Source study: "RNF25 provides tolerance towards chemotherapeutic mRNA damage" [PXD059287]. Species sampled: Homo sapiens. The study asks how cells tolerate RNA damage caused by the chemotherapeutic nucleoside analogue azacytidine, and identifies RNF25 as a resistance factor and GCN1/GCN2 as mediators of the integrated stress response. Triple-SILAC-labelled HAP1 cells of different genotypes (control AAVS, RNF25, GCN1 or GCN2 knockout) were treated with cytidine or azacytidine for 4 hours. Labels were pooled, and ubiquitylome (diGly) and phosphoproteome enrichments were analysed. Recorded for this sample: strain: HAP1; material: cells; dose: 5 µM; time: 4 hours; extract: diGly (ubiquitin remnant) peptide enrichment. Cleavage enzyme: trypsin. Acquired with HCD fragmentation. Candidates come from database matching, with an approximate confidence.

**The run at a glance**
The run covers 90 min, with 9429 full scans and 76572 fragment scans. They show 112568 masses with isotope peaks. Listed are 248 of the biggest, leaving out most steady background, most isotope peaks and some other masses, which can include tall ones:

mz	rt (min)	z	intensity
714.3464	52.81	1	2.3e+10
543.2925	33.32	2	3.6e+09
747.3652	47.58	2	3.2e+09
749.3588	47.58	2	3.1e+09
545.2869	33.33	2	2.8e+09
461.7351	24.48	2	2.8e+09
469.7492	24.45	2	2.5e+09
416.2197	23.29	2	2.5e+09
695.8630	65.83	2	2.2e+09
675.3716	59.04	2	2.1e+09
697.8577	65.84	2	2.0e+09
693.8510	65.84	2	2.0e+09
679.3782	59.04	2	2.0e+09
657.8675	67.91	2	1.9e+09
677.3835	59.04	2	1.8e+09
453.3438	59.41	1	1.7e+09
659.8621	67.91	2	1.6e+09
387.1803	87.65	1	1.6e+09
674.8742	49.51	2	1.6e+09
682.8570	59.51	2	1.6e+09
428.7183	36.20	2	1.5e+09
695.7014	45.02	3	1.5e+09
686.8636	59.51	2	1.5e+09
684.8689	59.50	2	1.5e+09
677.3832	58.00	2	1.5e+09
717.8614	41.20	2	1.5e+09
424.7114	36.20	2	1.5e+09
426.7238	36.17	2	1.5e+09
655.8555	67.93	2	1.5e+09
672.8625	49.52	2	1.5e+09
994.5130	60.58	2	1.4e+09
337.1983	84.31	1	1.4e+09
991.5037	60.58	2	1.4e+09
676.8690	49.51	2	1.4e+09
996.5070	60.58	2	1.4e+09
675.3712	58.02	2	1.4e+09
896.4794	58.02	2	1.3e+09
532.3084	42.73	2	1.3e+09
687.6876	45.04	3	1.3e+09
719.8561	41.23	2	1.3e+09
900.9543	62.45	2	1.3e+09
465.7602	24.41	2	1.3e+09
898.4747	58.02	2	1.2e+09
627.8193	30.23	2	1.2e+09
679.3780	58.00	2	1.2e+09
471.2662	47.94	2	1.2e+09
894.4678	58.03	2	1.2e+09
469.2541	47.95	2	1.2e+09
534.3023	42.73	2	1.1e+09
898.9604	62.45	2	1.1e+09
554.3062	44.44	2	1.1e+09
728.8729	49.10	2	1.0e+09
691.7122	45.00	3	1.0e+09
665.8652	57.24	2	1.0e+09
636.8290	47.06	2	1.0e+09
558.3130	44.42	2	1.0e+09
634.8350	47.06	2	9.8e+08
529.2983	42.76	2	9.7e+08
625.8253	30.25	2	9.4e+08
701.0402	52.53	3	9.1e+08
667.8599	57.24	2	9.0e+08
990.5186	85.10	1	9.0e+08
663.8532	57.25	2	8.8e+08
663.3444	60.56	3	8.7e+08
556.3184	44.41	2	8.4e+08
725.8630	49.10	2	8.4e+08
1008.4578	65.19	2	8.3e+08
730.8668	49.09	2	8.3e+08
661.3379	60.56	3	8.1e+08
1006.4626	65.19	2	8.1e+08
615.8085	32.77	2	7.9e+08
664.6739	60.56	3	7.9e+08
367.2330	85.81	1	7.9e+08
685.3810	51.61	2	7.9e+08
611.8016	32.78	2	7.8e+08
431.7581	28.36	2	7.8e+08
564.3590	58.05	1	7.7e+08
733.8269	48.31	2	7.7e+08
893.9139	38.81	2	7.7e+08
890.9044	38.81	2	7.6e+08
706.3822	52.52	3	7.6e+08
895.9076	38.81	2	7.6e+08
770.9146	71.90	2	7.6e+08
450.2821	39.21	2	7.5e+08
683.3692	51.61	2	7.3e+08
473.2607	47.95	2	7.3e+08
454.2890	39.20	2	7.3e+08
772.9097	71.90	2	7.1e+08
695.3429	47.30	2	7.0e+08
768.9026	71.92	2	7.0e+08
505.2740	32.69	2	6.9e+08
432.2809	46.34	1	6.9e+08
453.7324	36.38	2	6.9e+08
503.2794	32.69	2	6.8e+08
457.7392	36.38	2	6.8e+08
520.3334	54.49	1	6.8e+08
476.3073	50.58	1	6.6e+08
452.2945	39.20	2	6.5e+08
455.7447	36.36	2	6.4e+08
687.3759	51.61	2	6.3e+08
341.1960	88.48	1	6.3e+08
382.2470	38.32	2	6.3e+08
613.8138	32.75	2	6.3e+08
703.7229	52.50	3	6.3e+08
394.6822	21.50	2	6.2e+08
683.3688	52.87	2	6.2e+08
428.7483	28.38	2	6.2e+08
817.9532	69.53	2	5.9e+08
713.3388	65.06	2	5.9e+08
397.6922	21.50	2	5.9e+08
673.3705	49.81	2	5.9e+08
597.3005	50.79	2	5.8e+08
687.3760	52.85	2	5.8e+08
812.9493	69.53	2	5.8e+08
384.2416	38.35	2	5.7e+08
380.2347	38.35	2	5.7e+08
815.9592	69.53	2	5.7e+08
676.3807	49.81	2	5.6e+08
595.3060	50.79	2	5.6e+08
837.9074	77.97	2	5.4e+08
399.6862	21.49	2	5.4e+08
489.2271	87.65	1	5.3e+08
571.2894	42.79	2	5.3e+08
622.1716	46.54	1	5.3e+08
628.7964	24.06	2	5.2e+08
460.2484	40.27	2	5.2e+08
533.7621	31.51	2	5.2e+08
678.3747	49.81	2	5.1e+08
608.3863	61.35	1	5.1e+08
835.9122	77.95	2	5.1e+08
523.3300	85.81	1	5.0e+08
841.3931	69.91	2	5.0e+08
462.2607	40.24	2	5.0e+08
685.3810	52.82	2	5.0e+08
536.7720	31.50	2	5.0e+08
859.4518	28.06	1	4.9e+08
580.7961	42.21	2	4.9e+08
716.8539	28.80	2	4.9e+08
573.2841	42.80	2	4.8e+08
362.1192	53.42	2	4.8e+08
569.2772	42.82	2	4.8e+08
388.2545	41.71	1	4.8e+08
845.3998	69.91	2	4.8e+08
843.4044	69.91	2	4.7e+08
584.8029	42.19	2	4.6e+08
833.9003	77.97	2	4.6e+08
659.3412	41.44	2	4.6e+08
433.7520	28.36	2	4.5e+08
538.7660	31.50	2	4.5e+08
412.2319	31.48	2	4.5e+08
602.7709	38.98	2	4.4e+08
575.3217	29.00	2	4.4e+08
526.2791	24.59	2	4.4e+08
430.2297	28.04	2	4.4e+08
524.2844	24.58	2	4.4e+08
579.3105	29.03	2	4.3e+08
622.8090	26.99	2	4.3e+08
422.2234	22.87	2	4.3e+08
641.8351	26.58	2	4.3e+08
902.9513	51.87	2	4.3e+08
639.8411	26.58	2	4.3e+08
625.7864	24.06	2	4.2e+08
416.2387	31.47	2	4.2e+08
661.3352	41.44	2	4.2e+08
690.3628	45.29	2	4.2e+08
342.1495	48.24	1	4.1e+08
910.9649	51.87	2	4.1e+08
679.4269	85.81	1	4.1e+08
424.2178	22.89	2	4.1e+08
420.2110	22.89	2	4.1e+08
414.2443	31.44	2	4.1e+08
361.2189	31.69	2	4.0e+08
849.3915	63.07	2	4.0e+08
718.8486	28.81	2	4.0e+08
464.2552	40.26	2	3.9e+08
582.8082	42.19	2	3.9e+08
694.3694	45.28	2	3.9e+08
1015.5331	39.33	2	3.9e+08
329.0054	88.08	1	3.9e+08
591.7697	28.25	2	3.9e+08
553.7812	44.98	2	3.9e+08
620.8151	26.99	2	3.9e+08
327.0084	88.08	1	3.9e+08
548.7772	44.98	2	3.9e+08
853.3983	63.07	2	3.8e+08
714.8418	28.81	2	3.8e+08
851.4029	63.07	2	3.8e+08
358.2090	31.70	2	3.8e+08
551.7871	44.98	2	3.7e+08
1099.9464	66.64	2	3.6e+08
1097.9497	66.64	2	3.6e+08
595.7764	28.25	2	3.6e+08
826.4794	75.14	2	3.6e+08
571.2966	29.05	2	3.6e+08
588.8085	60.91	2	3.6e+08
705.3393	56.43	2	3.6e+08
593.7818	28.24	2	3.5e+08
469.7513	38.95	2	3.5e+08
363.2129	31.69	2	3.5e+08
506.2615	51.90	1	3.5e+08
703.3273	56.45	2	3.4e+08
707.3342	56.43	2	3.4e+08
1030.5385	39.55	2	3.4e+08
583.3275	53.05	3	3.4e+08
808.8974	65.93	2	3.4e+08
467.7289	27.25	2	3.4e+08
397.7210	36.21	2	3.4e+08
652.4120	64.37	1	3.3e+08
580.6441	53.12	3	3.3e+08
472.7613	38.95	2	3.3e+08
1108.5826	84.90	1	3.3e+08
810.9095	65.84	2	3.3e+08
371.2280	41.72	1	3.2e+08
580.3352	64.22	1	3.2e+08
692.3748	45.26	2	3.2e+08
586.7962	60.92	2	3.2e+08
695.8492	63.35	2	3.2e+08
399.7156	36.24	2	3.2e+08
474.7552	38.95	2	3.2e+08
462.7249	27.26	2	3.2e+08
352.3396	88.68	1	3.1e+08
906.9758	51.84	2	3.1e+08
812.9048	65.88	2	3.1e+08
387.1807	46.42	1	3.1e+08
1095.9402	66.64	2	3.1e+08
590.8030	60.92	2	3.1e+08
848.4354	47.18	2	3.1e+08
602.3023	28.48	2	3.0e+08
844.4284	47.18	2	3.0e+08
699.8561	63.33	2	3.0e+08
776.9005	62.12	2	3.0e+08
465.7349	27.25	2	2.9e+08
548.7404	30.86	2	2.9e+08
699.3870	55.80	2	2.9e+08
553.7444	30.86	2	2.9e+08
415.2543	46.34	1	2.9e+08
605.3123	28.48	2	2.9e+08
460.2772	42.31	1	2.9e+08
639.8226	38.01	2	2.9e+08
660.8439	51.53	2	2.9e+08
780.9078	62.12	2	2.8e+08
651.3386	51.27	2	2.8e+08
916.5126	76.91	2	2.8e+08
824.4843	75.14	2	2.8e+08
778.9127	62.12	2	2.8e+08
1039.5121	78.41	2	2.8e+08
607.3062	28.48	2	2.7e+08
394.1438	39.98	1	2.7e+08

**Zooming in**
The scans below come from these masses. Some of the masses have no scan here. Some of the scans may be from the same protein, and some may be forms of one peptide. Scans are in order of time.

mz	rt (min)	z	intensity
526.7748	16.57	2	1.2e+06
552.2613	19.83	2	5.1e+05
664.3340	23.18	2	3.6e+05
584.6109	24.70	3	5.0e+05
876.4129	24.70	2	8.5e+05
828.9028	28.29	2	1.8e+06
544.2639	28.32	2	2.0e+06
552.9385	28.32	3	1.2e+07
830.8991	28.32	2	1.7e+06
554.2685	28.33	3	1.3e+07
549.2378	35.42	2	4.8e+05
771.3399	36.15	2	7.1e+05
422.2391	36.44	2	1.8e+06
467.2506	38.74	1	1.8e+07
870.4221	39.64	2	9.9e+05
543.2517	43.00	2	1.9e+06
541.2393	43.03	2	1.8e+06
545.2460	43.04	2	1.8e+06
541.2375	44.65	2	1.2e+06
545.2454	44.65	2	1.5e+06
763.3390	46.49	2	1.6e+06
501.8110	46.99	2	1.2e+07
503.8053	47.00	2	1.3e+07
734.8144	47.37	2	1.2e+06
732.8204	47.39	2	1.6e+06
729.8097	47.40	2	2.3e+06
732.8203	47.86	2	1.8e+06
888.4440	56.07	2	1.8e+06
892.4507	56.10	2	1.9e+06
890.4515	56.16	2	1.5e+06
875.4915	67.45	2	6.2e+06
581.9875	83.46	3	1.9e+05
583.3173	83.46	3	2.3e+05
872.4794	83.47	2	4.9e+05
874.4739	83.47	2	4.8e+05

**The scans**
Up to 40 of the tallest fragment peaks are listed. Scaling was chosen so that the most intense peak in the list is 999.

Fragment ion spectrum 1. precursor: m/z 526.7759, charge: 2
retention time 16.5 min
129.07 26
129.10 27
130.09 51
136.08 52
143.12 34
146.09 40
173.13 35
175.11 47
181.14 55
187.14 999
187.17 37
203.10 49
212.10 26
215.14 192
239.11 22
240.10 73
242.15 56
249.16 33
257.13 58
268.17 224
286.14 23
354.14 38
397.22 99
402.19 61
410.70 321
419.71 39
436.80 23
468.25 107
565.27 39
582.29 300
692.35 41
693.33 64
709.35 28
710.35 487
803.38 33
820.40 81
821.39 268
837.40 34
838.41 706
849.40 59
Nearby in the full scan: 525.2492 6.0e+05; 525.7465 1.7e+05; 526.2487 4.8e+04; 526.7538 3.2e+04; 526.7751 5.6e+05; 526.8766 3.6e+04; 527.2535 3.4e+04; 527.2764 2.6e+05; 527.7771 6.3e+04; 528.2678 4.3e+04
Peak annotations: 187.14 a2, 838.41 y7, 710.35 y6, 410.70 y7-H2O(2+), 582.29 y5, 821.39 y7-NH3, 268.17 y2, 215.14 b2, 468.25 y4, 397.22 y3, 820.40 y7-H2O, 693.33 y6-NH3, 257.13 int(QQ), 242.15 int(LQ), 181.14 y1, 692.35 y6-H2O, 565.27 y5-NH3, 419.71 y7(2+)
Suggested sequence: TLQQNAESR[+6.0201]
How sure: firm
From: BAG family molecular chaperone regulator 2 (BAG2, O95816)

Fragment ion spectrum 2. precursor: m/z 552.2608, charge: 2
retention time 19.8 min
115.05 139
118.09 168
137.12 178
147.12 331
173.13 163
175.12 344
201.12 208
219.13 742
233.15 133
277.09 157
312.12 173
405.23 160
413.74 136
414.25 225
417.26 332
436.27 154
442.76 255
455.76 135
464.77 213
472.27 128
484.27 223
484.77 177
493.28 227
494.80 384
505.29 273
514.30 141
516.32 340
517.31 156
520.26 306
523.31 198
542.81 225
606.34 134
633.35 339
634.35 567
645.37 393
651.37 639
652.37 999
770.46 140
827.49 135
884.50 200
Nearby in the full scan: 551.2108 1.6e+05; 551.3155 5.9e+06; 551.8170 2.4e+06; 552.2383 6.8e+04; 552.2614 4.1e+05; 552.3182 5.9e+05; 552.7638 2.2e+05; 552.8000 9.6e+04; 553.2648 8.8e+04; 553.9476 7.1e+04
Peak annotations: 645.37 y4, 175.12 y1, 516.32 y3, 417.26 y2, 520.26 p-CH4SO(2+), 312.12 b3
Suggested sequence: [-17.0265]-QAEM[+15.9949]EVK[+114.0429]R
How sure: good
From: UBX domain-containing protein 4 (UBXN4, Q92575)

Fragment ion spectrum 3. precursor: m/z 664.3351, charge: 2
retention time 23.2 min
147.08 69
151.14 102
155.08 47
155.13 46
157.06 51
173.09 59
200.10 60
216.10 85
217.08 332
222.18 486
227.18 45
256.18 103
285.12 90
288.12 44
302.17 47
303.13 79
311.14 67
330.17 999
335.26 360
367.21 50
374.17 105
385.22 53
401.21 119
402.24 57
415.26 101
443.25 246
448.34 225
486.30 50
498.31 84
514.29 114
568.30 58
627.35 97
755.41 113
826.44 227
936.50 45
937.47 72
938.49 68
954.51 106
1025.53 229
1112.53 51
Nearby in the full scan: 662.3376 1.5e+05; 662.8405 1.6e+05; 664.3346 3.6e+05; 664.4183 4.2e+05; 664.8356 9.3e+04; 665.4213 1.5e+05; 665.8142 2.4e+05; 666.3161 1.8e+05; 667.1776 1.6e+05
Peak annotations: 1025.53 y9, 826.44 y7, 755.41 y6, 954.51 y8, 374.17 b4, 256.18 y2, 627.35 y5, 285.12 b3-H2O, 498.31 y4, 303.13 b3, 937.47 y8-NH3, 147.08 a2, 568.30 y10-H2O(2+), 385.22 y3, 157.06 b2-H2O, 367.21 y3-H2O, 155.13 y1, 936.50 y8-H2O
Suggested sequence: SSQAQAQELETK[+8.0142]
How sure: firm
From: Equilibrative nucleoside transporter 2 (SLC29A2, Q14542)

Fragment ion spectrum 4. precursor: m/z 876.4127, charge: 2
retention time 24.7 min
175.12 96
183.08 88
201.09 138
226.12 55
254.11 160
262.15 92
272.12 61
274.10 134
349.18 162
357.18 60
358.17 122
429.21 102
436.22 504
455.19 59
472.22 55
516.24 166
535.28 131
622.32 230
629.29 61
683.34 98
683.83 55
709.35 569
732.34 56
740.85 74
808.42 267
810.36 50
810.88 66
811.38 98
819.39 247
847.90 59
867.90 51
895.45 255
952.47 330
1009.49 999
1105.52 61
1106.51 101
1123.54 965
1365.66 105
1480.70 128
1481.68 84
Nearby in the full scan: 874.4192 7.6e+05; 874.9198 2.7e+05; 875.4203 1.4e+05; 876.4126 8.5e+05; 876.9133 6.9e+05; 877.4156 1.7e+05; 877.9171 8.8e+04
Peak annotations: 1009.49 y11, 1123.54 y12, 709.35 y7, 436.22 y4, 952.47 y10, 808.42 y8, 895.45 y9, 622.32 y6, 516.24 int(SADK[+114.0429]), 349.18 y3, 254.11 b3-H2O, 201.09 b2, 274.10 int(SAD), 535.28 y5, 1480.70 y14, 358.17 int(DK[+114.0429]), 429.21 int(ADK[+114.0429]), 1106.51 y12-NH3, 683.34 y13(2+), 811.38 y16-NH3(2+), 175.12 y1, 262.15 y2, 183.08 b2-H2O, 740.85 y14(2+), 810.88 y16-H2O(2+), 272.12 b3, 1105.52 y12-H2O, 629.29 b5, 732.34 y14-NH3(2+), 472.22 int(DK[+114.0429]N), 867.90 p-NH3(2+)
Suggested sequence: [+42.0106]-ASADK[+114.0429]NGGSVSSVSSSR
How sure: firm
From: Inactive rhomboid protein 2 (RHBDF2, Q6PJF5)

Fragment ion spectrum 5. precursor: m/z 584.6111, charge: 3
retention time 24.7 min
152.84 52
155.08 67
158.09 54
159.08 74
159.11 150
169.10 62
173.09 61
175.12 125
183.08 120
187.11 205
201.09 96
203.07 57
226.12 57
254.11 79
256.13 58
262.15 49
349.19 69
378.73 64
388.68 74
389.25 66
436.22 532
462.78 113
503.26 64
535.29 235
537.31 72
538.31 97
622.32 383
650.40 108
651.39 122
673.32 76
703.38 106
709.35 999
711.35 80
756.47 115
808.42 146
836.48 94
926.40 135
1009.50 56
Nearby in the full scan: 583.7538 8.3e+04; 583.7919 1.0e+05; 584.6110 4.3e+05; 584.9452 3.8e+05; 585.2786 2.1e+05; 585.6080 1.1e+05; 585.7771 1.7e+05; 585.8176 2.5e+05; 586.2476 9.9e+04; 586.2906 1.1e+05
Same neutral mass as scan 4, in a different charge state and at about the same time. Recurring here: scan 4's y1, y3, y4, y5, y6, y7, y8 and y11.
Peak annotations: 709.35 y7, 436.22 y4, 622.32 y6, 535.29 y5, 187.11 int(SV), 159.11 int(SV-CO), 808.42 y8, 926.40 b9-H2O, 175.12 y1, 183.08 b2-H2O, 201.09 b2, 254.11 b3-H2O, 159.08 int(SA), 349.19 y3, 169.10 int(SV-H2O), 173.09 a2, 1009.50 y11, 158.09 y1-NH3
Suggested sequence: [+42.0106]-ASADK[+114.0429]NGGSVSSVSSSR
How sure: firm
From: Inactive rhomboid protein 2 (RHBDF2, Q6PJF5)

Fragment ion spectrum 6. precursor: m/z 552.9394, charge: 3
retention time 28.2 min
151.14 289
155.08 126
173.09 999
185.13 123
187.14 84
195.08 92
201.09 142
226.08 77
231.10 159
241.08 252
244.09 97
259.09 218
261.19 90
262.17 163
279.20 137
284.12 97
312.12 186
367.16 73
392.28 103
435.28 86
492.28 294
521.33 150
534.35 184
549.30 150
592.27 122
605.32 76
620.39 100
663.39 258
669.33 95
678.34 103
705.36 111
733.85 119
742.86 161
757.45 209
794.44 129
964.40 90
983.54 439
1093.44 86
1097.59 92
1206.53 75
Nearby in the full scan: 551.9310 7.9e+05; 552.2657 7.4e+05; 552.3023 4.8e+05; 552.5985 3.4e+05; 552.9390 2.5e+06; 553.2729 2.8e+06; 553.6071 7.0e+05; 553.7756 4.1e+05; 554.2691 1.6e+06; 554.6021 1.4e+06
Peak annotations: 173.09 b2, 983.54 y8, 492.28 y8(2+), 151.14 y1, 241.08 int(EE-H2O), 259.09 int(EE), 757.45 y6, 262.17 y2-NH3, 742.86 y12(2+), 231.10 int(EE-CO), 521.33 y4, 549.30 y9(2+), 201.09 int(AE), 279.20 y2, 155.08 b2-H2O, 592.27 int(PEHVE), 733.85 y12-H2O(2+), 705.36 int(PEHVEI), 392.28 y3, 678.34 y11(2+), 620.39 y5, 244.09 int(EN), 284.12 b3-H2O, 669.33 y11-H2O(2+), 1097.59 y9, 261.19 y2-H2O, 226.08 int(EN-H2O)
Suggested sequence: TAEEENPEHVEIQK[+4.0251]
How sure: firm
From: U3 small nucleolar ribonucleoprotein protein MPP10 (MPHOSPH10, O00566)

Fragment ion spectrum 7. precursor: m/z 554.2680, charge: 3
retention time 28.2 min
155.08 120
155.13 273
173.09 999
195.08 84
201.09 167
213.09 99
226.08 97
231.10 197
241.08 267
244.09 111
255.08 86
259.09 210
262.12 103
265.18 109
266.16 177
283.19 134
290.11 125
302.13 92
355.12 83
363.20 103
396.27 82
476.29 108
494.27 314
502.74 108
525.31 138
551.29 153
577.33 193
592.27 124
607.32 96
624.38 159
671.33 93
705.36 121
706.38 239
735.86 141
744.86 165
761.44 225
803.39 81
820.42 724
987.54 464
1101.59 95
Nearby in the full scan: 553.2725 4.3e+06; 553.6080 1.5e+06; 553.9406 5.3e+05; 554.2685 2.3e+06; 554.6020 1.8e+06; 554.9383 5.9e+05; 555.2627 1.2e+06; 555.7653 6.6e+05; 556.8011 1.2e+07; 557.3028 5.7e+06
Relative to scan 6, this peptide measures about 3.99 Da heavier. Recurring here: scan 6's b2. Shifted by that mass: that scan's y1 to 155.13, y2 to 283.19, y3 to 396.27, y4 to 525.31, y5 to 624.38.
Peak annotations: 173.09 b2, 987.54 y8, 494.27 y8(2+), 155.13 y1, 241.08 int(EE-H2O), 761.44 y6, 259.09 int(EE), 231.10 int(EE-CO), 266.16 y2-NH3, 201.09 int(AE), 744.86 y12(2+), 624.38 y5, 551.29 y9(2+), 735.86 y12-H2O(2+), 525.31 y4, 283.19 y2, 592.27 int(PEHVE), 705.36 int(PEHVEI), 155.08 b2-H2O, 244.09 int(EN), 265.18 y2-H2O, 226.08 int(EN-H2O), 1101.59 y9, 671.33 y11-H2O(2+), 302.13 b3, 396.27 y3
Suggested sequence: TAEEENPEHVEIQK[+8.0142]
How sure: firm
From: U3 small nucleolar ribonucleoprotein protein MPP10 (MPHOSPH10, O00566)

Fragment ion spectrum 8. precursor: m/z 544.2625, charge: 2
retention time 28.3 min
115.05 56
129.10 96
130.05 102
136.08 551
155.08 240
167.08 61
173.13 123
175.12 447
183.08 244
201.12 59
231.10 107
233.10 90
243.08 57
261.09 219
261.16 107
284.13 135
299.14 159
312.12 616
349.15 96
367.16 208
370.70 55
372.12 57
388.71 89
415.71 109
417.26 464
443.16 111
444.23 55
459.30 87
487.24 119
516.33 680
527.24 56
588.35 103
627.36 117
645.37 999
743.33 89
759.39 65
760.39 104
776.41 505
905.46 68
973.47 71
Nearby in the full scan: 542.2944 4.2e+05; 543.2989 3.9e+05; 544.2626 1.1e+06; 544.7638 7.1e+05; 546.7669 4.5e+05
Against scan 2, the neutral mass is about 16.00 Da lighter. Shared peaks include that scan's b3, y1, y2, y3 and y4.
Peak annotations: 645.37 y4, 516.33 y3, 312.12 b3, 776.41 y5, 417.26 y2, 175.12 y1, 183.08 b2, 155.08 a2, 261.09 int(EM), 284.13 a3, 627.36 y4-H2O, 443.16 b4, 233.10 int(EM-CO), 388.71 y5(2+), 905.46 y6, 759.39 y5-NH3, 243.08 int(EM-H2O), 444.23 y6-H2O(2+)
Suggested sequence: [-17.0265]-QAEMEVK[+114.0429]R
How sure: firm
From: UBX domain-containing protein 4 (UBXN4, Q92575)

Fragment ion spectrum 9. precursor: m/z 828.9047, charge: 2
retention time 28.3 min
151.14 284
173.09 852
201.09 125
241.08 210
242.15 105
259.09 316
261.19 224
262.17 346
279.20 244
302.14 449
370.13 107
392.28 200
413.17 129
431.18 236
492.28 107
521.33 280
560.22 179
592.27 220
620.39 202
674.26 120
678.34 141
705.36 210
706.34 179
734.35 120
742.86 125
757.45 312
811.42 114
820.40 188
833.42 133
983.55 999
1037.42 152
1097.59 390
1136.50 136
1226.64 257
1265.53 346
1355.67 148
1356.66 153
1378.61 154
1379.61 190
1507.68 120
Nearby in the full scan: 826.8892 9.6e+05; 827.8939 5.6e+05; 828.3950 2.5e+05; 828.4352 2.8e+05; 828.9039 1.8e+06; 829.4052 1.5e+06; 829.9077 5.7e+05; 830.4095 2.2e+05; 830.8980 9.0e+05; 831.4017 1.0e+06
The same neutral mass as scan 6, at another charge and at about the same time. Shared peaks include scan 6's y4, y5, y6, y8, y8(2+), y9, y11(2+) and y12(2+).
Peak annotations: 983.55 y8, 173.09 b2, 302.14 b3, 1097.59 y9, 1265.53 b11, 262.17 y2-NH3, 259.09 int(EE), 757.45 y6, 151.14 y1, 521.33 y4, 1226.64 y10, 279.20 y2, 431.18 b4, 261.19 y2-H2O, 592.27 int(PEHVE), 241.08 int(EE-H2O), 705.36 int(PEHVEI), 620.39 y5, 392.28 y3, 1379.61 b12+i, 820.40 p-NH3(2+), 560.22 b5, 1378.61 b12, 1037.42 b9, 1355.67 y11, 678.34 y11(2+), 1136.50 b10, 413.17 b4-H2O, 201.09 int(AE), 742.86 y12(2+), 674.26 b6, 734.35 y12-NH3(2+), 492.28 y8(2+), 242.15 int(IQ)
Suggested sequence: TAEEENPEHVEIQK[+4.0251]
How sure: firm
From: U3 small nucleolar ribonucleoprotein protein MPP10 (MPHOSPH10, O00566)

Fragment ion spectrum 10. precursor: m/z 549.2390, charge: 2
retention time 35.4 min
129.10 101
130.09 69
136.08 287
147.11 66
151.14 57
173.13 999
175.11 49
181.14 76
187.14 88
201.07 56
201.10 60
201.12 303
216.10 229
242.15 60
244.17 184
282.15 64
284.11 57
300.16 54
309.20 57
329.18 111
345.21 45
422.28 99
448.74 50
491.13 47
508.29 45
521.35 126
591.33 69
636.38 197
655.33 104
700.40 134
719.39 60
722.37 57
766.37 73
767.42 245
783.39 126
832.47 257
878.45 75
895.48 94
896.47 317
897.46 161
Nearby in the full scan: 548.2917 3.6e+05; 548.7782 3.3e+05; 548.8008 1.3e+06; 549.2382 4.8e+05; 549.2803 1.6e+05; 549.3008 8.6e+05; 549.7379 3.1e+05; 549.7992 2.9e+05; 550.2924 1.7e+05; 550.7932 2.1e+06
Peak annotations: 136.08 imm Y, 244.17 y2, 129.10 y1-H2O, 130.09 y1-NH3, 147.11 y1, 722.37 y6, 201.07 a1, 491.13 b3, 345.21 y3
Suggested sequence: C[+125.0477]M[+15.9949]DVYTPK
How sure: good
From: Casein kinase II subunit beta (CSNK2B, P67870)

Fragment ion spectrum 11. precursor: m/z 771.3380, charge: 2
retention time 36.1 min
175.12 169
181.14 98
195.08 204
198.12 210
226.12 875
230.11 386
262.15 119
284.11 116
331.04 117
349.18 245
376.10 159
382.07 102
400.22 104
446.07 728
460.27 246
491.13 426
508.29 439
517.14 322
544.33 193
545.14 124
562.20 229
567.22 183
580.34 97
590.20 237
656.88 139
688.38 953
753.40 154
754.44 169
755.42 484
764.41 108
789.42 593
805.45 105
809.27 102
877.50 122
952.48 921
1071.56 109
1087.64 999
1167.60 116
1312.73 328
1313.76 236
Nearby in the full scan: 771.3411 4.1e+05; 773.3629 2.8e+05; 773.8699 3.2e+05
Relative to scan 10, this peptide measures about 444.20 Da heavier. Recurring here: scan 10's b3. Shifted by that mass: that scan's y2 to 688.38 (y5 here), y3 to 789.42 (y6 here).
Peak annotations: 688.38 y5, 952.48 y7, 789.42 y6, 491.13 b3, 349.18 y3, 590.20 b4, 175.12 y1, 376.10 b2, 262.15 y2
Suggested sequence: C[+125.0477]M[+15.9949]DVYTPK[+114.0429]SSR
How sure: good
From: Casein kinase II subunit beta (CSNK2B, P67870)

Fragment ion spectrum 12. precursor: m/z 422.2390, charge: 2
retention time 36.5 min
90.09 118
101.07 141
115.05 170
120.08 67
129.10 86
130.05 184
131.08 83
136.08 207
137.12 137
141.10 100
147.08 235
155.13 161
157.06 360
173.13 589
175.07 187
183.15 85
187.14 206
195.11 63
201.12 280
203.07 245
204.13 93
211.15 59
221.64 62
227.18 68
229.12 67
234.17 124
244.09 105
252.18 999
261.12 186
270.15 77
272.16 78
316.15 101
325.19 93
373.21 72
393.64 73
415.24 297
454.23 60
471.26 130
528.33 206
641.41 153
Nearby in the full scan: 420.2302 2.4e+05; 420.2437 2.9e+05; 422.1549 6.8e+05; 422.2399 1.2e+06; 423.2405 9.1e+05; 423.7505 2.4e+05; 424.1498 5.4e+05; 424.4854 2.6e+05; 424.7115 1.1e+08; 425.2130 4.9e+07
Peak annotations: 252.18 y2, 415.24 y3, 203.07 b2, 136.08 imm Y, 528.33 y4, 175.07 a2, 155.13 y1, 641.41 y5, 137.12 y1-H2O, 234.17 y2-H2O, 316.15 b3
Suggested sequence: SDILYPK[+8.0142]
How sure: firm
From: DNA-directed RNA polymerase III subunit RPC5 (POLR3E, Q9NVU0)

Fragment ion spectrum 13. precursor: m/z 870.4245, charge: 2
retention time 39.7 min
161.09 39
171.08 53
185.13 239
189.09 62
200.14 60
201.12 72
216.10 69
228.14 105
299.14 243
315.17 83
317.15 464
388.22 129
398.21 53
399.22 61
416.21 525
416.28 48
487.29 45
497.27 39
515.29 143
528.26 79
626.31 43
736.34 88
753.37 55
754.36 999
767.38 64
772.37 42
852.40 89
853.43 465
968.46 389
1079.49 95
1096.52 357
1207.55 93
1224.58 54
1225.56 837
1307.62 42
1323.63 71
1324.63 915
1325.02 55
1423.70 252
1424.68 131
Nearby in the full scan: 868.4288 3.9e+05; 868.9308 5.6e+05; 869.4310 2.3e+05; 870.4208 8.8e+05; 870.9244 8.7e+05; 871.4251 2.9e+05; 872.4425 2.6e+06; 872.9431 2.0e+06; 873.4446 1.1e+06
Peak annotations: 754.36 y6, 1324.63 y11, 1225.56 y10, 416.21 b4, 853.43 y7, 317.15 b3, 968.46 y8, 1096.52 y9, 1423.70 y12, 299.14 b3-H2O, 185.13 y1, 515.29 b5, 388.22 a4, 228.14 int(QV), 1079.49 y9-NH3, 1207.55 y10-H2O, 315.17 int(SQV), 528.26 y4, 216.10 int(SQ), 767.38 y13-H2O(2+), 189.09 b2, 399.22 y3, 200.14 int(QV-CO), 398.21 b4-H2O, 171.08 b2-H2O, 487.29 a5, 626.31 b6-H2O, 161.09 a2, 497.27 b5-H2O
Suggested sequence: TSQVVEQDVPEEVDR[+10.0083]
How sure: firm
From: Zinc fingers and homeoboxes protein 2 (ZHX2, Q9Y6X8)

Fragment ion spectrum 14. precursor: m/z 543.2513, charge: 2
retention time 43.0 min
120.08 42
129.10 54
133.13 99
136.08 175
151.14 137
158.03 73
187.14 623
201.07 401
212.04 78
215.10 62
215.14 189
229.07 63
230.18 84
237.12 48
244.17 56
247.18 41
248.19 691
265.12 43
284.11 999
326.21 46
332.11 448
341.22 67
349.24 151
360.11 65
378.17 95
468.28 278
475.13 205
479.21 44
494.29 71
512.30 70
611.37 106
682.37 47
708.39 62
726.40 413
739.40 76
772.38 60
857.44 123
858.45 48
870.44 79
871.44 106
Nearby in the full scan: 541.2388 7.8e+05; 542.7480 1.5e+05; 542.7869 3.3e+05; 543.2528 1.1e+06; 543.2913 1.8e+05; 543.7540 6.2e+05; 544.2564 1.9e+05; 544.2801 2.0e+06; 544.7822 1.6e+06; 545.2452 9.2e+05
Peak annotations: 248.19 y2, 332.11 a2, 726.40 y6, 201.07 a1, 475.13 b3, 136.08 imm Y, 349.24 y3, 151.14 y1, 857.44 y7, 611.37 y5, 133.13 y1-H2O, 378.17 int(DVY), 230.18 y2-H2O, 494.29 y4-H2O, 512.30 y4, 360.11 b2, 215.10 int(DV), 708.39 y6-H2O, 237.12 int(YT-CO), 479.21 int(DVYT), 265.12 int(YT)
Suggested sequence: C[+125.0477]MDVYTPK[+4.0251]
How sure: good
From: Casein kinase II subunit beta (CSNK2B, P67870)

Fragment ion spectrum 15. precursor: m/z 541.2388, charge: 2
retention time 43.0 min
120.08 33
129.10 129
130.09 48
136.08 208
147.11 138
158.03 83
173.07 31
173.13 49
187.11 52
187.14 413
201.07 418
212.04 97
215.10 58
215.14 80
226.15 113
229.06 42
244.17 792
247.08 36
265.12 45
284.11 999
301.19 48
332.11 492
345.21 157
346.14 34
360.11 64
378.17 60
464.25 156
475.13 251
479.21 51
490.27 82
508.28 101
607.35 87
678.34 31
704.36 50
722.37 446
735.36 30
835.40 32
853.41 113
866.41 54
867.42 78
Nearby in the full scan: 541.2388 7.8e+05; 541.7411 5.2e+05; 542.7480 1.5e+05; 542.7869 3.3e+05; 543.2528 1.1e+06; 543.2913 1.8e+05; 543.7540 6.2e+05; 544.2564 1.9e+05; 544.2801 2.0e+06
Compared with scan 14, this peptide measures about 4.03 Da lighter. The peaks in common include scan 14's b2 and b3. Moved by the same mass: that scan's y1 to 147.11, y2 to 244.17, y3 to 345.21, y4 to 508.28, y5 to 607.35.
Peak annotations: 244.17 y2, 332.11 a2, 722.37 y6, 201.07 a1, 475.13 b3, 136.08 imm Y, 345.21 y3, 147.11 y1, 129.10 y1-H2O, 853.41 y7, 226.15 y2-H2O, 508.28 y4, 607.35 y5, 490.27 y4-H2O, 360.11 b2, 378.17 int(DVY), 215.10 int(DV), 187.11 int(DV-CO), 479.21 int(DVYT), 704.36 y6-H2O, 130.09 y1-NH3, 265.12 int(YT), 247.08 int(MD), 346.14 int(MDV), 835.40 y7-H2O
Suggested sequence: C[+125.0477]MDVYTPK
How sure: good
From: Casein kinase II subunit beta (CSNK2B, P67870)
Likely interfering peptide: TLMGVDPGYK/2 at m/z 540.77, with 215.14 b2, 464.25 y4, 678.34 y6, 735.36 y7, 866.41 y8

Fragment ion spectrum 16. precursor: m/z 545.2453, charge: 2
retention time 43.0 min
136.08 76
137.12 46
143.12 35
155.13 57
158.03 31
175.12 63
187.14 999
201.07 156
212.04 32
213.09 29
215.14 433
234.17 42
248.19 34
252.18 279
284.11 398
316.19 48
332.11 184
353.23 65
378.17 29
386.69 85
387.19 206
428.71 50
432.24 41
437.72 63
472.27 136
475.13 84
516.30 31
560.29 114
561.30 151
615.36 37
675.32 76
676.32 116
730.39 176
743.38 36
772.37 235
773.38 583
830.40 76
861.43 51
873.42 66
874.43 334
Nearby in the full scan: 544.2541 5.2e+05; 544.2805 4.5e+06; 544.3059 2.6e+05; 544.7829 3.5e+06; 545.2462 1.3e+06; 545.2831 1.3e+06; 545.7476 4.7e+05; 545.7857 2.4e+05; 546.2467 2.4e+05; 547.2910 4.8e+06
Against scan 15, this peptide measures about 8.01 Da heavier. Recurring here: that scan's b3. Moved by the same mass: that scan's y1 to 155.13, y2 to 252.18, y3 to 353.23, y4 to 516.30, y5 to 615.36.
Peak annotations: 252.18 y2, 332.11 a2, 730.39 y6, 201.07 a1, 475.13 b3, 136.08 imm Y, 353.23 y3, 155.13 y1, 861.43 y7, 137.12 y1-H2O, 234.17 y2-H2O, 615.36 y5, 516.30 y4, 378.17 int(DVY)
Suggested sequence: C[+125.0477]MDVYTPK[+8.0142]
How sure: good
From: Casein kinase II subunit beta (CSNK2B, P67870)

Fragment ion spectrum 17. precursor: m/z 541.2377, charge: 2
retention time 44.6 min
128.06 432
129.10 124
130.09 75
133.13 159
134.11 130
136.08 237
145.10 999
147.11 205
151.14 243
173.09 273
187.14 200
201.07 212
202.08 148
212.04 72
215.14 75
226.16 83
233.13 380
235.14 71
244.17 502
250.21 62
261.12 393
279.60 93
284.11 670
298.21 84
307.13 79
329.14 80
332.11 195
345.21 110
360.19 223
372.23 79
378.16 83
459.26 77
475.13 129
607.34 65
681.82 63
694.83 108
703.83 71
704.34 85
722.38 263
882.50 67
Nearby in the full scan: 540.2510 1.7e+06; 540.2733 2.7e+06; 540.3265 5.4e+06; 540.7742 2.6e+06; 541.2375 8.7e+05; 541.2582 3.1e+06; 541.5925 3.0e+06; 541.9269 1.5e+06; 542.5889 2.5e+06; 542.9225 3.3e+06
Same precursor as scan 15, but 2 min later. Recurring here: that scan's b3, y1, y2, y3, y5 and y6.
Peak annotations: 244.17 y2, 722.38 y6, 136.08 imm Y, 201.07 a1, 147.11 y1, 332.11 a2, 475.13 b3, 129.10 y1-H2O, 345.21 y3, 378.16 int(DVY), 226.16 y2-H2O, 130.09 y1-NH3, 607.34 y5
Suggested sequence: C[+125.0477]MDVYTPK
How sure: good
From: Casein kinase II subunit beta (CSNK2B, P67870)

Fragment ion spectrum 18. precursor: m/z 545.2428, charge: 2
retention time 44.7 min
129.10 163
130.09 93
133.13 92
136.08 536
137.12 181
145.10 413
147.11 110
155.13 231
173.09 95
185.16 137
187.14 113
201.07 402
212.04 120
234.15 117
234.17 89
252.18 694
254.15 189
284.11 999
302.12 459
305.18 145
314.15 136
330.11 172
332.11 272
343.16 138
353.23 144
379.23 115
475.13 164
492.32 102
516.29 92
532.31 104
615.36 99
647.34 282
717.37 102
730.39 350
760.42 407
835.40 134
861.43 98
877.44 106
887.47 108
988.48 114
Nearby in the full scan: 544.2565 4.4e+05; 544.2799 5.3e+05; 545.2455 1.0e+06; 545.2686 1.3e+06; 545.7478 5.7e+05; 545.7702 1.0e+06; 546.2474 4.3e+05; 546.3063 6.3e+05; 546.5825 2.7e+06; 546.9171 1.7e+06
Same precursor as scan 16, but 2 min later. The peaks in common include that scan's b3, y1, y2, y3, y4, y5, y6 and y7.
Peak annotations: 252.18 y2, 136.08 imm Y, 201.07 a1, 730.39 y6, 332.11 a2, 155.13 y1, 137.12 y1-H2O, 475.13 b3, 353.23 y3, 615.36 y5, 861.43 y7, 516.29 y4, 234.17 y2-H2O
Suggested sequence: C[+125.0477]MDVYTPK[+8.0142]
How sure: good
From: Casein kinase II subunit beta (CSNK2B, P67870)

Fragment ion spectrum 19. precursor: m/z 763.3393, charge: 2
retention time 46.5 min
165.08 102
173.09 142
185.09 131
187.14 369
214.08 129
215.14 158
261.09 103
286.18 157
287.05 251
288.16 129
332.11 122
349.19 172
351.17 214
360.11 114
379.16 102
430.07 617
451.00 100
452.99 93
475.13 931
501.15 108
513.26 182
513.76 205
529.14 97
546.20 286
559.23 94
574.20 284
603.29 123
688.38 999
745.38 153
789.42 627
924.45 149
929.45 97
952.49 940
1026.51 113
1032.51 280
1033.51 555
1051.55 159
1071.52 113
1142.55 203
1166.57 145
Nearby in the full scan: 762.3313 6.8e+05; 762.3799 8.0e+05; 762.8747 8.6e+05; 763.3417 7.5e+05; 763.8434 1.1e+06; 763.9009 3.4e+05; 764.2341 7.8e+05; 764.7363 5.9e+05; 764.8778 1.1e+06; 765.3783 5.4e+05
Against scan 11, this peptide measures about 16.00 Da lighter. The peaks in common include scan 11's y3, y5, y6 and y7. Shifted by that mass: that scan's b2 to 360.11, b3 to 475.13, b4 to 574.20.
Peak annotations: 688.38 y5, 952.49 y7, 475.13 b3, 789.42 y6, 546.20 a4, 574.20 b4, 349.19 y3, 1051.55 y8, 1166.57 y9, 332.11 a2, 360.11 b2
Suggested sequence: C[+125.0477]MDVYTPK[+114.0429]SSR
How sure: good
From: Casein kinase II subunit beta (CSNK2B, P67870)

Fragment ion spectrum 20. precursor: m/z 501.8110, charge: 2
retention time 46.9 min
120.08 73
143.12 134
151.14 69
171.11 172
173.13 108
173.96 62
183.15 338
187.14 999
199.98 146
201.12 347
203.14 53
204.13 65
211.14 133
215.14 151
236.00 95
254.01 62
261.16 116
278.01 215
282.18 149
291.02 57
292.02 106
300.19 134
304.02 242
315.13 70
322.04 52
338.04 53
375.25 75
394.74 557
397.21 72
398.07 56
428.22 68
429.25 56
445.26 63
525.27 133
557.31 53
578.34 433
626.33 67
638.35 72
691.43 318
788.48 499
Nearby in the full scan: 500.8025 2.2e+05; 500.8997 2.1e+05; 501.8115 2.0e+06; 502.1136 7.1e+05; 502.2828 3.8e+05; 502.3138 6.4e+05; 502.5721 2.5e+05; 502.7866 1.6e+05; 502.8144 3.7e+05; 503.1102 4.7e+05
Peak annotations: 187.14 a2, 394.74 y7(2+), 788.48 y7, 578.34 y5, 183.15 int(LP-CO), 691.43 y6, 215.14 b2, 282.18 int(PLA), 525.27 int(PLADQ), 211.14 int(LP), 397.21 int(PLAD), 638.35 int(PLADQI), 315.13 int(ADQ), 151.14 y1, 428.22 int(LADQ)
Suggested sequence: TLPLADQIK[+4.0251]
How sure: firm
From: DNA-directed RNA polymerase III subunit RPC5 (POLR3E, Q9NVU0)

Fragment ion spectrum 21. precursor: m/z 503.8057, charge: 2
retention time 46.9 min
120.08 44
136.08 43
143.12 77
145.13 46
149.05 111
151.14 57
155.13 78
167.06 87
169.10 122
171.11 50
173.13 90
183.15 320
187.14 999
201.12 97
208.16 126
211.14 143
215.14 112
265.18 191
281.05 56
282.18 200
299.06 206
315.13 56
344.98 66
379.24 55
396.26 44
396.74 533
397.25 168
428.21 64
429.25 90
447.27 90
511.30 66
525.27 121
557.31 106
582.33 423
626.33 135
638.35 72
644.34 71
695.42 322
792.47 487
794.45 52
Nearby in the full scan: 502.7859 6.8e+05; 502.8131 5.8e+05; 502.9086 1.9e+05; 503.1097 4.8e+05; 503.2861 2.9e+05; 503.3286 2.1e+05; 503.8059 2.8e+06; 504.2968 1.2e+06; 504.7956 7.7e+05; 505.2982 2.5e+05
Relative to scan 20, the neutral mass is about 3.99 Da heavier. Shared peaks include scan 20's b2. Shifted by that mass, divided by the ion's charge: that scan's y1 to 155.13, y5 to 582.33, y6 to 695.42, y7 to 792.47, y7(2+) to 396.74.
Peak annotations: 187.14 a2, 396.74 y7(2+), 792.47 y7, 582.33 y5, 695.42 y6, 183.15 int(LP-CO), 282.18 int(PLA), 211.14 int(LP), 525.27 int(PLADQ), 215.14 b2, 155.13 y1, 638.35 int(PLADQI), 511.30 y4, 428.21 int(LADQ), 315.13 int(ADQ), 379.24 y3-NH3
Suggested sequence: TLPLADQIK[+8.0142]
How sure: firm
From: DNA-directed RNA polymerase III subunit RPC5 (POLR3E, Q9NVU0)

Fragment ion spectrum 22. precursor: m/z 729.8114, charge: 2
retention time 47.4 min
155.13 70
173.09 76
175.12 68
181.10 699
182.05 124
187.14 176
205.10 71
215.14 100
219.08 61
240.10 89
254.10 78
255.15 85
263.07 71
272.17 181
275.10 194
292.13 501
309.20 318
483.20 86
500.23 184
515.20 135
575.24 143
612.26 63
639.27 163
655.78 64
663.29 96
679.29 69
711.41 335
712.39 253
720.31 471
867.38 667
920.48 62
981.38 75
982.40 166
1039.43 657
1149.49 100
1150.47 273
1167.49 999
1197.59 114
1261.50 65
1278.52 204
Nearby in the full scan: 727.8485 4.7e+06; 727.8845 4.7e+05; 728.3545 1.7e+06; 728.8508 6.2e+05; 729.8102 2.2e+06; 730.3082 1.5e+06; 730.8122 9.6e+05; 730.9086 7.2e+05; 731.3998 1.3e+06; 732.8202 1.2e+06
Peak annotations: 1167.49 y9, 867.38 y6, 1039.43 y8, 292.13 b2, 720.31 y5, 1150.47 y9-NH3, 1278.52 y10-NH3, 275.10 b2-NH3, 500.23 y3, 272.17 y2, 982.40 y7, 639.27 y10-H2O(2+), 575.24 y9-H2O(2+), 663.29 y4, 483.20 y3-NH3, 255.15 y2-NH3, 205.10 int(FG), 175.12 y1
Suggested sequence: YQQGDFGYC[+125.0477]PR
How sure: good
From: Casein kinase II subunit beta (CSNK2B, P67870)

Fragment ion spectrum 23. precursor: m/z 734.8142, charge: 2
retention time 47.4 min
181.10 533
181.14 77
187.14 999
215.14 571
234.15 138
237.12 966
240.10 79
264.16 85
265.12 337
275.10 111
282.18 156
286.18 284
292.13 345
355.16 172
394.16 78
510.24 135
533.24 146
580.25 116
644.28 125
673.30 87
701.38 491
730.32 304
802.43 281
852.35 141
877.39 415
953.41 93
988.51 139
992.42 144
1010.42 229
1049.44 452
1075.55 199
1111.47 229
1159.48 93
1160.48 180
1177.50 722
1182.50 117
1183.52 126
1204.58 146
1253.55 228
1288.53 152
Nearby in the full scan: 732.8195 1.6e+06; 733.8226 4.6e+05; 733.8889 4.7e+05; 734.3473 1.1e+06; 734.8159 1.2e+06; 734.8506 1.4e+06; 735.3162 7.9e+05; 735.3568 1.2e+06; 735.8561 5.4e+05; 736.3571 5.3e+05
Compared with scan 22, the neutral mass is about 10.01 Da heavier. Shared peaks include that scan's b2. Moved by the same mass: that scan's y2 to 282.18, y3 to 510.24, y4 to 673.30, y5 to 730.32, y6 to 877.39.
Peak annotations: 1177.50 y9, 1049.44 y8, 877.39 y6, 292.13 b2, 730.32 y5, 1160.48 y9-NH3, 282.18 y2, 1288.53 y10-NH3, 992.42 y7, 510.24 y3, 644.28 y10-H2O(2+), 580.25 y9-H2O(2+), 275.10 b2-NH3, 1159.48 y9-H2O, 673.30 y4
Suggested sequence: YQQGDFGYC[+125.0477]PR[+10.0083]
How sure: good
From: Casein kinase II subunit beta (CSNK2B, P67870)

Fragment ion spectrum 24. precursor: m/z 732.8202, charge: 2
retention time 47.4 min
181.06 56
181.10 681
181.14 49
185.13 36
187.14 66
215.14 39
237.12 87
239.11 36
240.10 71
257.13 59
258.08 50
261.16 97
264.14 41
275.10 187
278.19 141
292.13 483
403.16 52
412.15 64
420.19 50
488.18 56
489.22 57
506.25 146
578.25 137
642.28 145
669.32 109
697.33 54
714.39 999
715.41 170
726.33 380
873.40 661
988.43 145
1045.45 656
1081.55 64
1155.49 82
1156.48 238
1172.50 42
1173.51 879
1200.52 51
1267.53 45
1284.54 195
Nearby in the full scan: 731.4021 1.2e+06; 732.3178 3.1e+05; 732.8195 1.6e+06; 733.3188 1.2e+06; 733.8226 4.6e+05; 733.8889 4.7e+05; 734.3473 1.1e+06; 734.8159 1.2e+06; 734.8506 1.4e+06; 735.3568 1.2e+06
Compared with scan 22, this peptide measures about 6.02 Da heavier. Shared peaks include scan 22's b2. Moved by the same mass: scan 22's y1 to 181.14, y2 to 278.19, y3 to 506.25, y4 to 669.32, y5 to 726.33.
Peak annotations: 1173.51 y9, 873.40 y6, 1045.45 y8, 292.13 b2, 726.33 y5, 1156.48 y9-NH3, 1284.54 y10-NH3, 275.10 b2-NH3, 506.25 y3, 988.43 y7, 642.28 y10-H2O(2+), 278.19 y2, 578.25 y9-H2O(2+), 669.32 y4, 261.16 y2-NH3, 1155.49 y9-H2O, 257.13 int(QQ), 489.22 y3-NH3, 403.16 b3-NH3, 420.19 b3, 181.14 y1, 264.14 a2
Suggested sequence: YQQGDFGYC[+125.0477]PR[+6.0201]
How sure: good
From: Casein kinase II subunit beta (CSNK2B, P67870)

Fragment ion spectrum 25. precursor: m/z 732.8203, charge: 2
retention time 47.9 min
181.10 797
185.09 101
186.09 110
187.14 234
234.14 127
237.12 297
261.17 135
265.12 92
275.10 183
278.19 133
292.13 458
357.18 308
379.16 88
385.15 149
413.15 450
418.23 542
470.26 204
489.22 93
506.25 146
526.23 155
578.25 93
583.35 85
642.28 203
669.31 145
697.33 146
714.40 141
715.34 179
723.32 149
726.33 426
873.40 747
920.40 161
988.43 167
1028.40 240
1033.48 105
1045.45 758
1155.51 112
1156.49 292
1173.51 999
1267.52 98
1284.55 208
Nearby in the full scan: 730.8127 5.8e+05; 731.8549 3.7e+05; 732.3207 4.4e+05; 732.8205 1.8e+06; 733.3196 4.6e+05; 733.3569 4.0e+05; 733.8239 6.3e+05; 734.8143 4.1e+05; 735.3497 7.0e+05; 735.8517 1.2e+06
The same precursor as scan 24 and at about the same time. The peaks in common include that scan's y2, y3, y4, y5, y6, y7, y8 and y9.
Peak annotations: 1173.51 y9, 1045.45 y8, 873.40 y6, 292.13 b2, 726.33 y5, 1156.49 y9-NH3, 1284.55 y10-NH3, 642.28 y10-H2O(2+), 275.10 b2-NH3, 988.43 y7, 506.25 y3, 669.31 y4, 261.17 y2-NH3, 278.19 y2, 1155.51 y9-H2O, 186.09 int(QG), 578.25 y9-H2O(2+), 489.22 y3-NH3
Suggested sequence: YQQGDFGYC[+125.0477]PR[+6.0201]
How sure: good
From: Casein kinase II subunit beta (CSNK2B, P67870)

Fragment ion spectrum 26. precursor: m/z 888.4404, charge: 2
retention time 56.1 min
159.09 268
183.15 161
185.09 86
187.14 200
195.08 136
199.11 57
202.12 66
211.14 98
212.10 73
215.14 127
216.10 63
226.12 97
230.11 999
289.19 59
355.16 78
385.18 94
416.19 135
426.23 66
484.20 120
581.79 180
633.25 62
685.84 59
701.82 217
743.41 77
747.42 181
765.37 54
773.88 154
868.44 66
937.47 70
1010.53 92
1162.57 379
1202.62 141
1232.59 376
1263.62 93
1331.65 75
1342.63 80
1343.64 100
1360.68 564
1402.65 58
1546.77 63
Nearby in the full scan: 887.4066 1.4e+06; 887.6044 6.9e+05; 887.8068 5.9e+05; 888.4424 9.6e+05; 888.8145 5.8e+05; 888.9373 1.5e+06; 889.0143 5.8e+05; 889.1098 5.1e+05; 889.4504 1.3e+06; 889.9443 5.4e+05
Peak annotations: 230.11 b2, 1360.68 y12, 1162.57 y10, 159.09 imm W, 581.79 y10(2+), 773.88 y13(2+), 416.19 b3, 1343.64 y12-NH3, 226.12 int(PQ), 385.18 int(WPT), 1263.62 y11, 212.10 b2-H2O, 937.47 y8, 202.12 a2, 1546.77 y13, 633.25 int(PQEYD), 289.19 y3, 199.11 int(PT), 765.37 y13-NH3(2+)
Suggested sequence: TQWPTPQEYDQLAAK
How sure: good
From: Zinc fingers and homeoboxes protein 2 (ZHX2, Q9Y6X8)

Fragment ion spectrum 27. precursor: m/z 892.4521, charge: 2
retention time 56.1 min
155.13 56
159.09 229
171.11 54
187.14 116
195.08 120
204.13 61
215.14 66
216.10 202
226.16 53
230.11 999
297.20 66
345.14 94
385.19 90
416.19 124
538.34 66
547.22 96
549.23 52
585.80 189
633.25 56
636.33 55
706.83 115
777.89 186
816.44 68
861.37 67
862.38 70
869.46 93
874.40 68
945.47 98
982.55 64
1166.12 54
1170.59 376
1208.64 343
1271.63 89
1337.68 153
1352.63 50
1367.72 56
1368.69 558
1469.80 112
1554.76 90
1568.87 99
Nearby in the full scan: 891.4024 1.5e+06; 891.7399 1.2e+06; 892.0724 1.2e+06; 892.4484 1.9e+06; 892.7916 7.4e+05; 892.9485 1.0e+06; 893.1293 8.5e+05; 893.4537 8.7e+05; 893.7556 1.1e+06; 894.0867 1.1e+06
Relative to scan 26, this peptide measures about 8.02 Da heavier. Shared peaks include scan 26's b2 and b3. Moved by the same mass, divided by the ion's charge: that scan's y10 to 1170.59, y10(2+) to 585.80, y11 to 1271.63, y12 to 1368.69, y13 to 1554.76.
Peak annotations: 230.11 b2, 1368.69 y12, 1170.59 y10, 159.09 imm W, 585.80 y10(2+), 777.89 y13(2+), 416.19 b3, 945.47 y8, 1554.76 y13, 385.19 int(WPT), 1271.63 y11, 816.44 y7, 538.34 y5, 297.20 y3, 155.13 y1, 633.25 int(PQEYD), 226.16 y2
Suggested sequence: TQWPTPQEYDQLAAK[+8.0142]
How sure: good
From: Zinc fingers and homeoboxes protein 2 (ZHX2, Q9Y6X8)

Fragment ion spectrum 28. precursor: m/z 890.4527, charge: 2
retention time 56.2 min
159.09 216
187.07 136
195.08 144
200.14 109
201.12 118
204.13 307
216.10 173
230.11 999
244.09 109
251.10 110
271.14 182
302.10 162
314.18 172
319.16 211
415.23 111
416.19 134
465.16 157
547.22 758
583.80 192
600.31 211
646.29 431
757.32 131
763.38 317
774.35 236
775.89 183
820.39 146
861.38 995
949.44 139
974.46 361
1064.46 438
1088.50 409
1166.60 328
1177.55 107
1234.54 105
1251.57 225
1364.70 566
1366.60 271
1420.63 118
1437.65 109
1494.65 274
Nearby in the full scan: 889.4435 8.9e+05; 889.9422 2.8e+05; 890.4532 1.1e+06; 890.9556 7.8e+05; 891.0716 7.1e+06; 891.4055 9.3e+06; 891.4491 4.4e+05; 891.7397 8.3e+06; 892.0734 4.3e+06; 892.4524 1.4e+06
Peak annotations: 230.11 b2, 1364.70 y12, 1166.60 y10, 159.09 imm W, 583.80 y10(2+), 775.89 y13(2+), 416.19 b3
Suggested sequence: TQWPTPQEYDQLAAK[+4.0251]
How sure: speculative
From: Zinc fingers and homeoboxes protein 2 (ZHX2, Q9Y6X8), if the peptide is right

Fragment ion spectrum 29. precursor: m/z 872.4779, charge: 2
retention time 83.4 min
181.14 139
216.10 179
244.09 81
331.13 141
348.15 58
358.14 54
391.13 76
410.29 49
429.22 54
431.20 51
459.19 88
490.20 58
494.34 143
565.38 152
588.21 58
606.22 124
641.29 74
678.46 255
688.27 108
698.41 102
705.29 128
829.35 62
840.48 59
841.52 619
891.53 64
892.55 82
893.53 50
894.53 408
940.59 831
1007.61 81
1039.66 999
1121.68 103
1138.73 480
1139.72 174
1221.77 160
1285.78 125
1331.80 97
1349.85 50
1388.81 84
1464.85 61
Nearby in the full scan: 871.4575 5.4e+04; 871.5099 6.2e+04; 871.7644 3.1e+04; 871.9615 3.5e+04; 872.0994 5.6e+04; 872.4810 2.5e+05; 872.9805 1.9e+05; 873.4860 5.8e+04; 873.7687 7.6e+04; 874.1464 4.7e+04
Peak annotations: 1039.66 y9, 940.59 y8, 841.52 y7, 1138.73 y10, 678.46 y6, 216.10 b2, 1221.77 y11-CH4SO, 565.38 y5, 494.34 y4, 331.13 b3, 181.14 y1, 705.29 b6, 1285.78 y11, 606.22 b5, 688.27 b6-NH3, 698.41 y12-H2O(2+), 459.19 b4, 244.09 int(DQ), 391.13 int(DQM[+15.9949]), 641.29 b6-CH4SO, 1464.85 y13-CH4SO, 840.48 p-CH4SO(2+), 588.21 b5-H2O, 490.20 int(DQM[+15.9949]V)
Suggested sequence: TNDQM[+15.9949]VVVYLASLIR[+6.0201]
How sure: firm
From: 26S proteasome non-ATPase regulatory subunit 7 (PSMD7, P51665)

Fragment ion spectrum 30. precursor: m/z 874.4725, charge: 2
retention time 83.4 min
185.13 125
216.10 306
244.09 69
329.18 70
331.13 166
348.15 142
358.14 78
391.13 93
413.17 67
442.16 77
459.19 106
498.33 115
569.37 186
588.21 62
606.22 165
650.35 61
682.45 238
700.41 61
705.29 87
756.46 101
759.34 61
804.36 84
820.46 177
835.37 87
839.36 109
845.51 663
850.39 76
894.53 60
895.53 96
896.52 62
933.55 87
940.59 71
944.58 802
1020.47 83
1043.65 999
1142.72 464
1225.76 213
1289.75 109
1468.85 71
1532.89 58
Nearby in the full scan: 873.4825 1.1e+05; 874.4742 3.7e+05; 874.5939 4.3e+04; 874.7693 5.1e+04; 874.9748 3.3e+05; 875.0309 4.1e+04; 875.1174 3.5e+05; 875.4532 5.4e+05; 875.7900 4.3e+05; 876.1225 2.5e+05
Against scan 29, the neutral mass is about 3.99 Da heavier. Recurring here: that scan's b2, b3, b4, b5 and b6. Moved by the same mass: scan 29's y1 to 185.13, y4 to 498.33, y5 to 569.37, y6 to 682.45, y7 to 845.51.
Peak annotations: 1043.65 y9, 944.58 y8, 845.51 y7, 1142.72 y10, 216.10 b2, 682.45 y6, 1225.76 y11-CH4SO, 569.37 y5, 331.13 b3, 606.22 b5, 185.13 y1, 498.33 y4, 1289.75 y11, 459.19 b4, 391.13 int(DQM[+15.9949]), 705.29 b6, 804.36 b7, 442.16 b4-NH3, 1468.85 y13-CH4SO, 244.09 int(DQ), 588.21 b5-H2O, 700.41 y12-H2O(2+)
Suggested sequence: TNDQM[+15.9949]VVVYLASLIR[+10.0083]
How sure: firm
From: 26S proteasome non-ATPase regulatory subunit 7 (PSMD7, P51665)

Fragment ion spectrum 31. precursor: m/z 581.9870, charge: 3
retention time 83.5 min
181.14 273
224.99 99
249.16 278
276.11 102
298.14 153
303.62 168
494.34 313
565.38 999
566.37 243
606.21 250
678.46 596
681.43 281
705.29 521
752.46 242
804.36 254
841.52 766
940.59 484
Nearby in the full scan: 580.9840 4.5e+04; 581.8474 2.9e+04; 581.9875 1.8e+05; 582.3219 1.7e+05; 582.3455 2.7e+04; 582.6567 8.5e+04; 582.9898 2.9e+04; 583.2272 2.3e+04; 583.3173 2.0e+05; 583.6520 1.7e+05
The same neutral mass as scan 29, in a different charge state and at about the same time. Recurring here: scan 29's b5, b6, y1, y4, y5, y6, y7 and y8.
Peak annotations: 565.38 y5, 841.52 y7, 678.46 y6, 705.29 b6, 940.59 y8, 494.34 y4, 181.14 y1, 804.36 b7, 606.21 b5
Suggested sequence: TNDQM[+15.9949]VVVYLASLIR[+6.0201]
How sure: firm
From: 26S proteasome non-ATPase regulatory subunit 7 (PSMD7, P51665)

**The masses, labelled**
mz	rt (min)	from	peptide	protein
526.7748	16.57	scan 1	TLQQNAESR[+6.0201]	BAG2
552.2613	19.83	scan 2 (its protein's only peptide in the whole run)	[-17.0265]-QAEM[+15.9949]EVK[+114.0429]R	UBXN4 (rests on one peptide)
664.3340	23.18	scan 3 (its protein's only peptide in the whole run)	SSQAQAQELETK[+8.0142]	SLC29A2 (rests on one peptide)
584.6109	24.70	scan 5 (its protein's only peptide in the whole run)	[+42.0106]-ASADK[+114.0429]NGGSVSSVSSSR	RHBDF2 (rests on one peptide)
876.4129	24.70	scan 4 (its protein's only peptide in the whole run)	[+42.0106]-ASADK[+114.0429]NGGSVSSVSSSR	RHBDF2 (rests on one peptide)
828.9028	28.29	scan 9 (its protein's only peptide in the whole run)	TAEEENPEHVEIQK[+4.0251]	MPHOSPH10 (rests on one peptide)
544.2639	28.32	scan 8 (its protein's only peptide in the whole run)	[-17.0265]-QAEMEVK[+114.0429]R	UBXN4 (rests on one peptide)
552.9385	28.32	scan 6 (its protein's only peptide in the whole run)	TAEEENPEHVEIQK[+4.0251]	MPHOSPH10 (rests on one peptide)
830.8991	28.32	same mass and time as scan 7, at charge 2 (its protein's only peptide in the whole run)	TAEEENPEHVEIQK[+8.0142]	MPHOSPH10 (rests on one peptide)
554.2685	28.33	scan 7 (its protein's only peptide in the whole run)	TAEEENPEHVEIQK[+8.0142]	MPHOSPH10 (rests on one peptide)
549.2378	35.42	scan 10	C[+125.0477]M[+15.9949]DVYTPK	CSNK2B
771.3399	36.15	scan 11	C[+125.0477]M[+15.9949]DVYTPK[+114.0429]SSR	CSNK2B
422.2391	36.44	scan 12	SDILYPK[+8.0142]	POLR3E
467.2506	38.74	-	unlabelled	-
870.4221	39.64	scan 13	TSQVVEQDVPEEVDR[+10.0083]	ZHX2
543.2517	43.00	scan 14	C[+125.0477]MDVYTPK[+4.0251]	CSNK2B
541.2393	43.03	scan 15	C[+125.0477]MDVYTPK	CSNK2B
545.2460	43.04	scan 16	C[+125.0477]MDVYTPK[+8.0142]	CSNK2B
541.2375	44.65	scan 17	C[+125.0477]MDVYTPK	CSNK2B
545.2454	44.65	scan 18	C[+125.0477]MDVYTPK[+8.0142]	CSNK2B
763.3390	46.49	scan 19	C[+125.0477]MDVYTPK[+114.0429]SSR	CSNK2B
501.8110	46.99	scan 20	TLPLADQIK[+4.0251]	POLR3E
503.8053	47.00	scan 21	TLPLADQIK[+8.0142]	POLR3E
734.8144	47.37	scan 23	YQQGDFGYC[+125.0477]PR[+10.0083]	CSNK2B
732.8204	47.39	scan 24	YQQGDFGYC[+125.0477]PR[+6.0201]	CSNK2B
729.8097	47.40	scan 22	YQQGDFGYC[+125.0477]PR	CSNK2B
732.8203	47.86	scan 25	YQQGDFGYC[+125.0477]PR[+6.0201]	CSNK2B
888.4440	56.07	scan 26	TQWPTPQEYDQLAAK	ZHX2
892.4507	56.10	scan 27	TQWPTPQEYDQLAAK[+8.0142]	ZHX2
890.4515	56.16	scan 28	TQWPTPQEYDQLAAK[+4.0251] (only a guess)	ZHX2, if the peptide is right
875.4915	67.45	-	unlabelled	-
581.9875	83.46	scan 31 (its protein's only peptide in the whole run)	TNDQM[+15.9949]VVVYLASLIR[+6.0201]	PSMD7 (rests on one peptide)
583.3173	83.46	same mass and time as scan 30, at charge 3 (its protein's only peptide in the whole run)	TNDQM[+15.9949]VVVYLASLIR[+10.0083]	PSMD7 (rests on one peptide)
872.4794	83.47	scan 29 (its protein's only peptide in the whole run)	TNDQM[+15.9949]VVVYLASLIR[+6.0201]	PSMD7 (rests on one peptide)
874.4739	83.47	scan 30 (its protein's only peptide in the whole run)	TNDQM[+15.9949]VVVYLASLIR[+10.0083]	PSMD7 (rests on one peptide)

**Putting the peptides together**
- Scans 10, 11, 14, 15, 16, 17, 18, 19, 22, 23, 24 and 25: 3 peptides of Casein kinase II subunit beta (CSNK2B, P67870). These scans cover residues 101-111 and 140-150 of its 215 residues.
- Scans 12, 20 and 21: 2 peptides of DNA-directed RNA polymerase III subunit RPC5 (POLR3E, Q9NVU0). These scans cover residues 275-283 and 329-335 of its 708 residues.
- Scans 13, 26 and 27: 2 peptides of Zinc fingers and homeoboxes protein 2 (ZHX2, Q9Y6X8). These scans cover residues 15-29 and 650-664 of its 837 residues. Scan 28 may belong here too.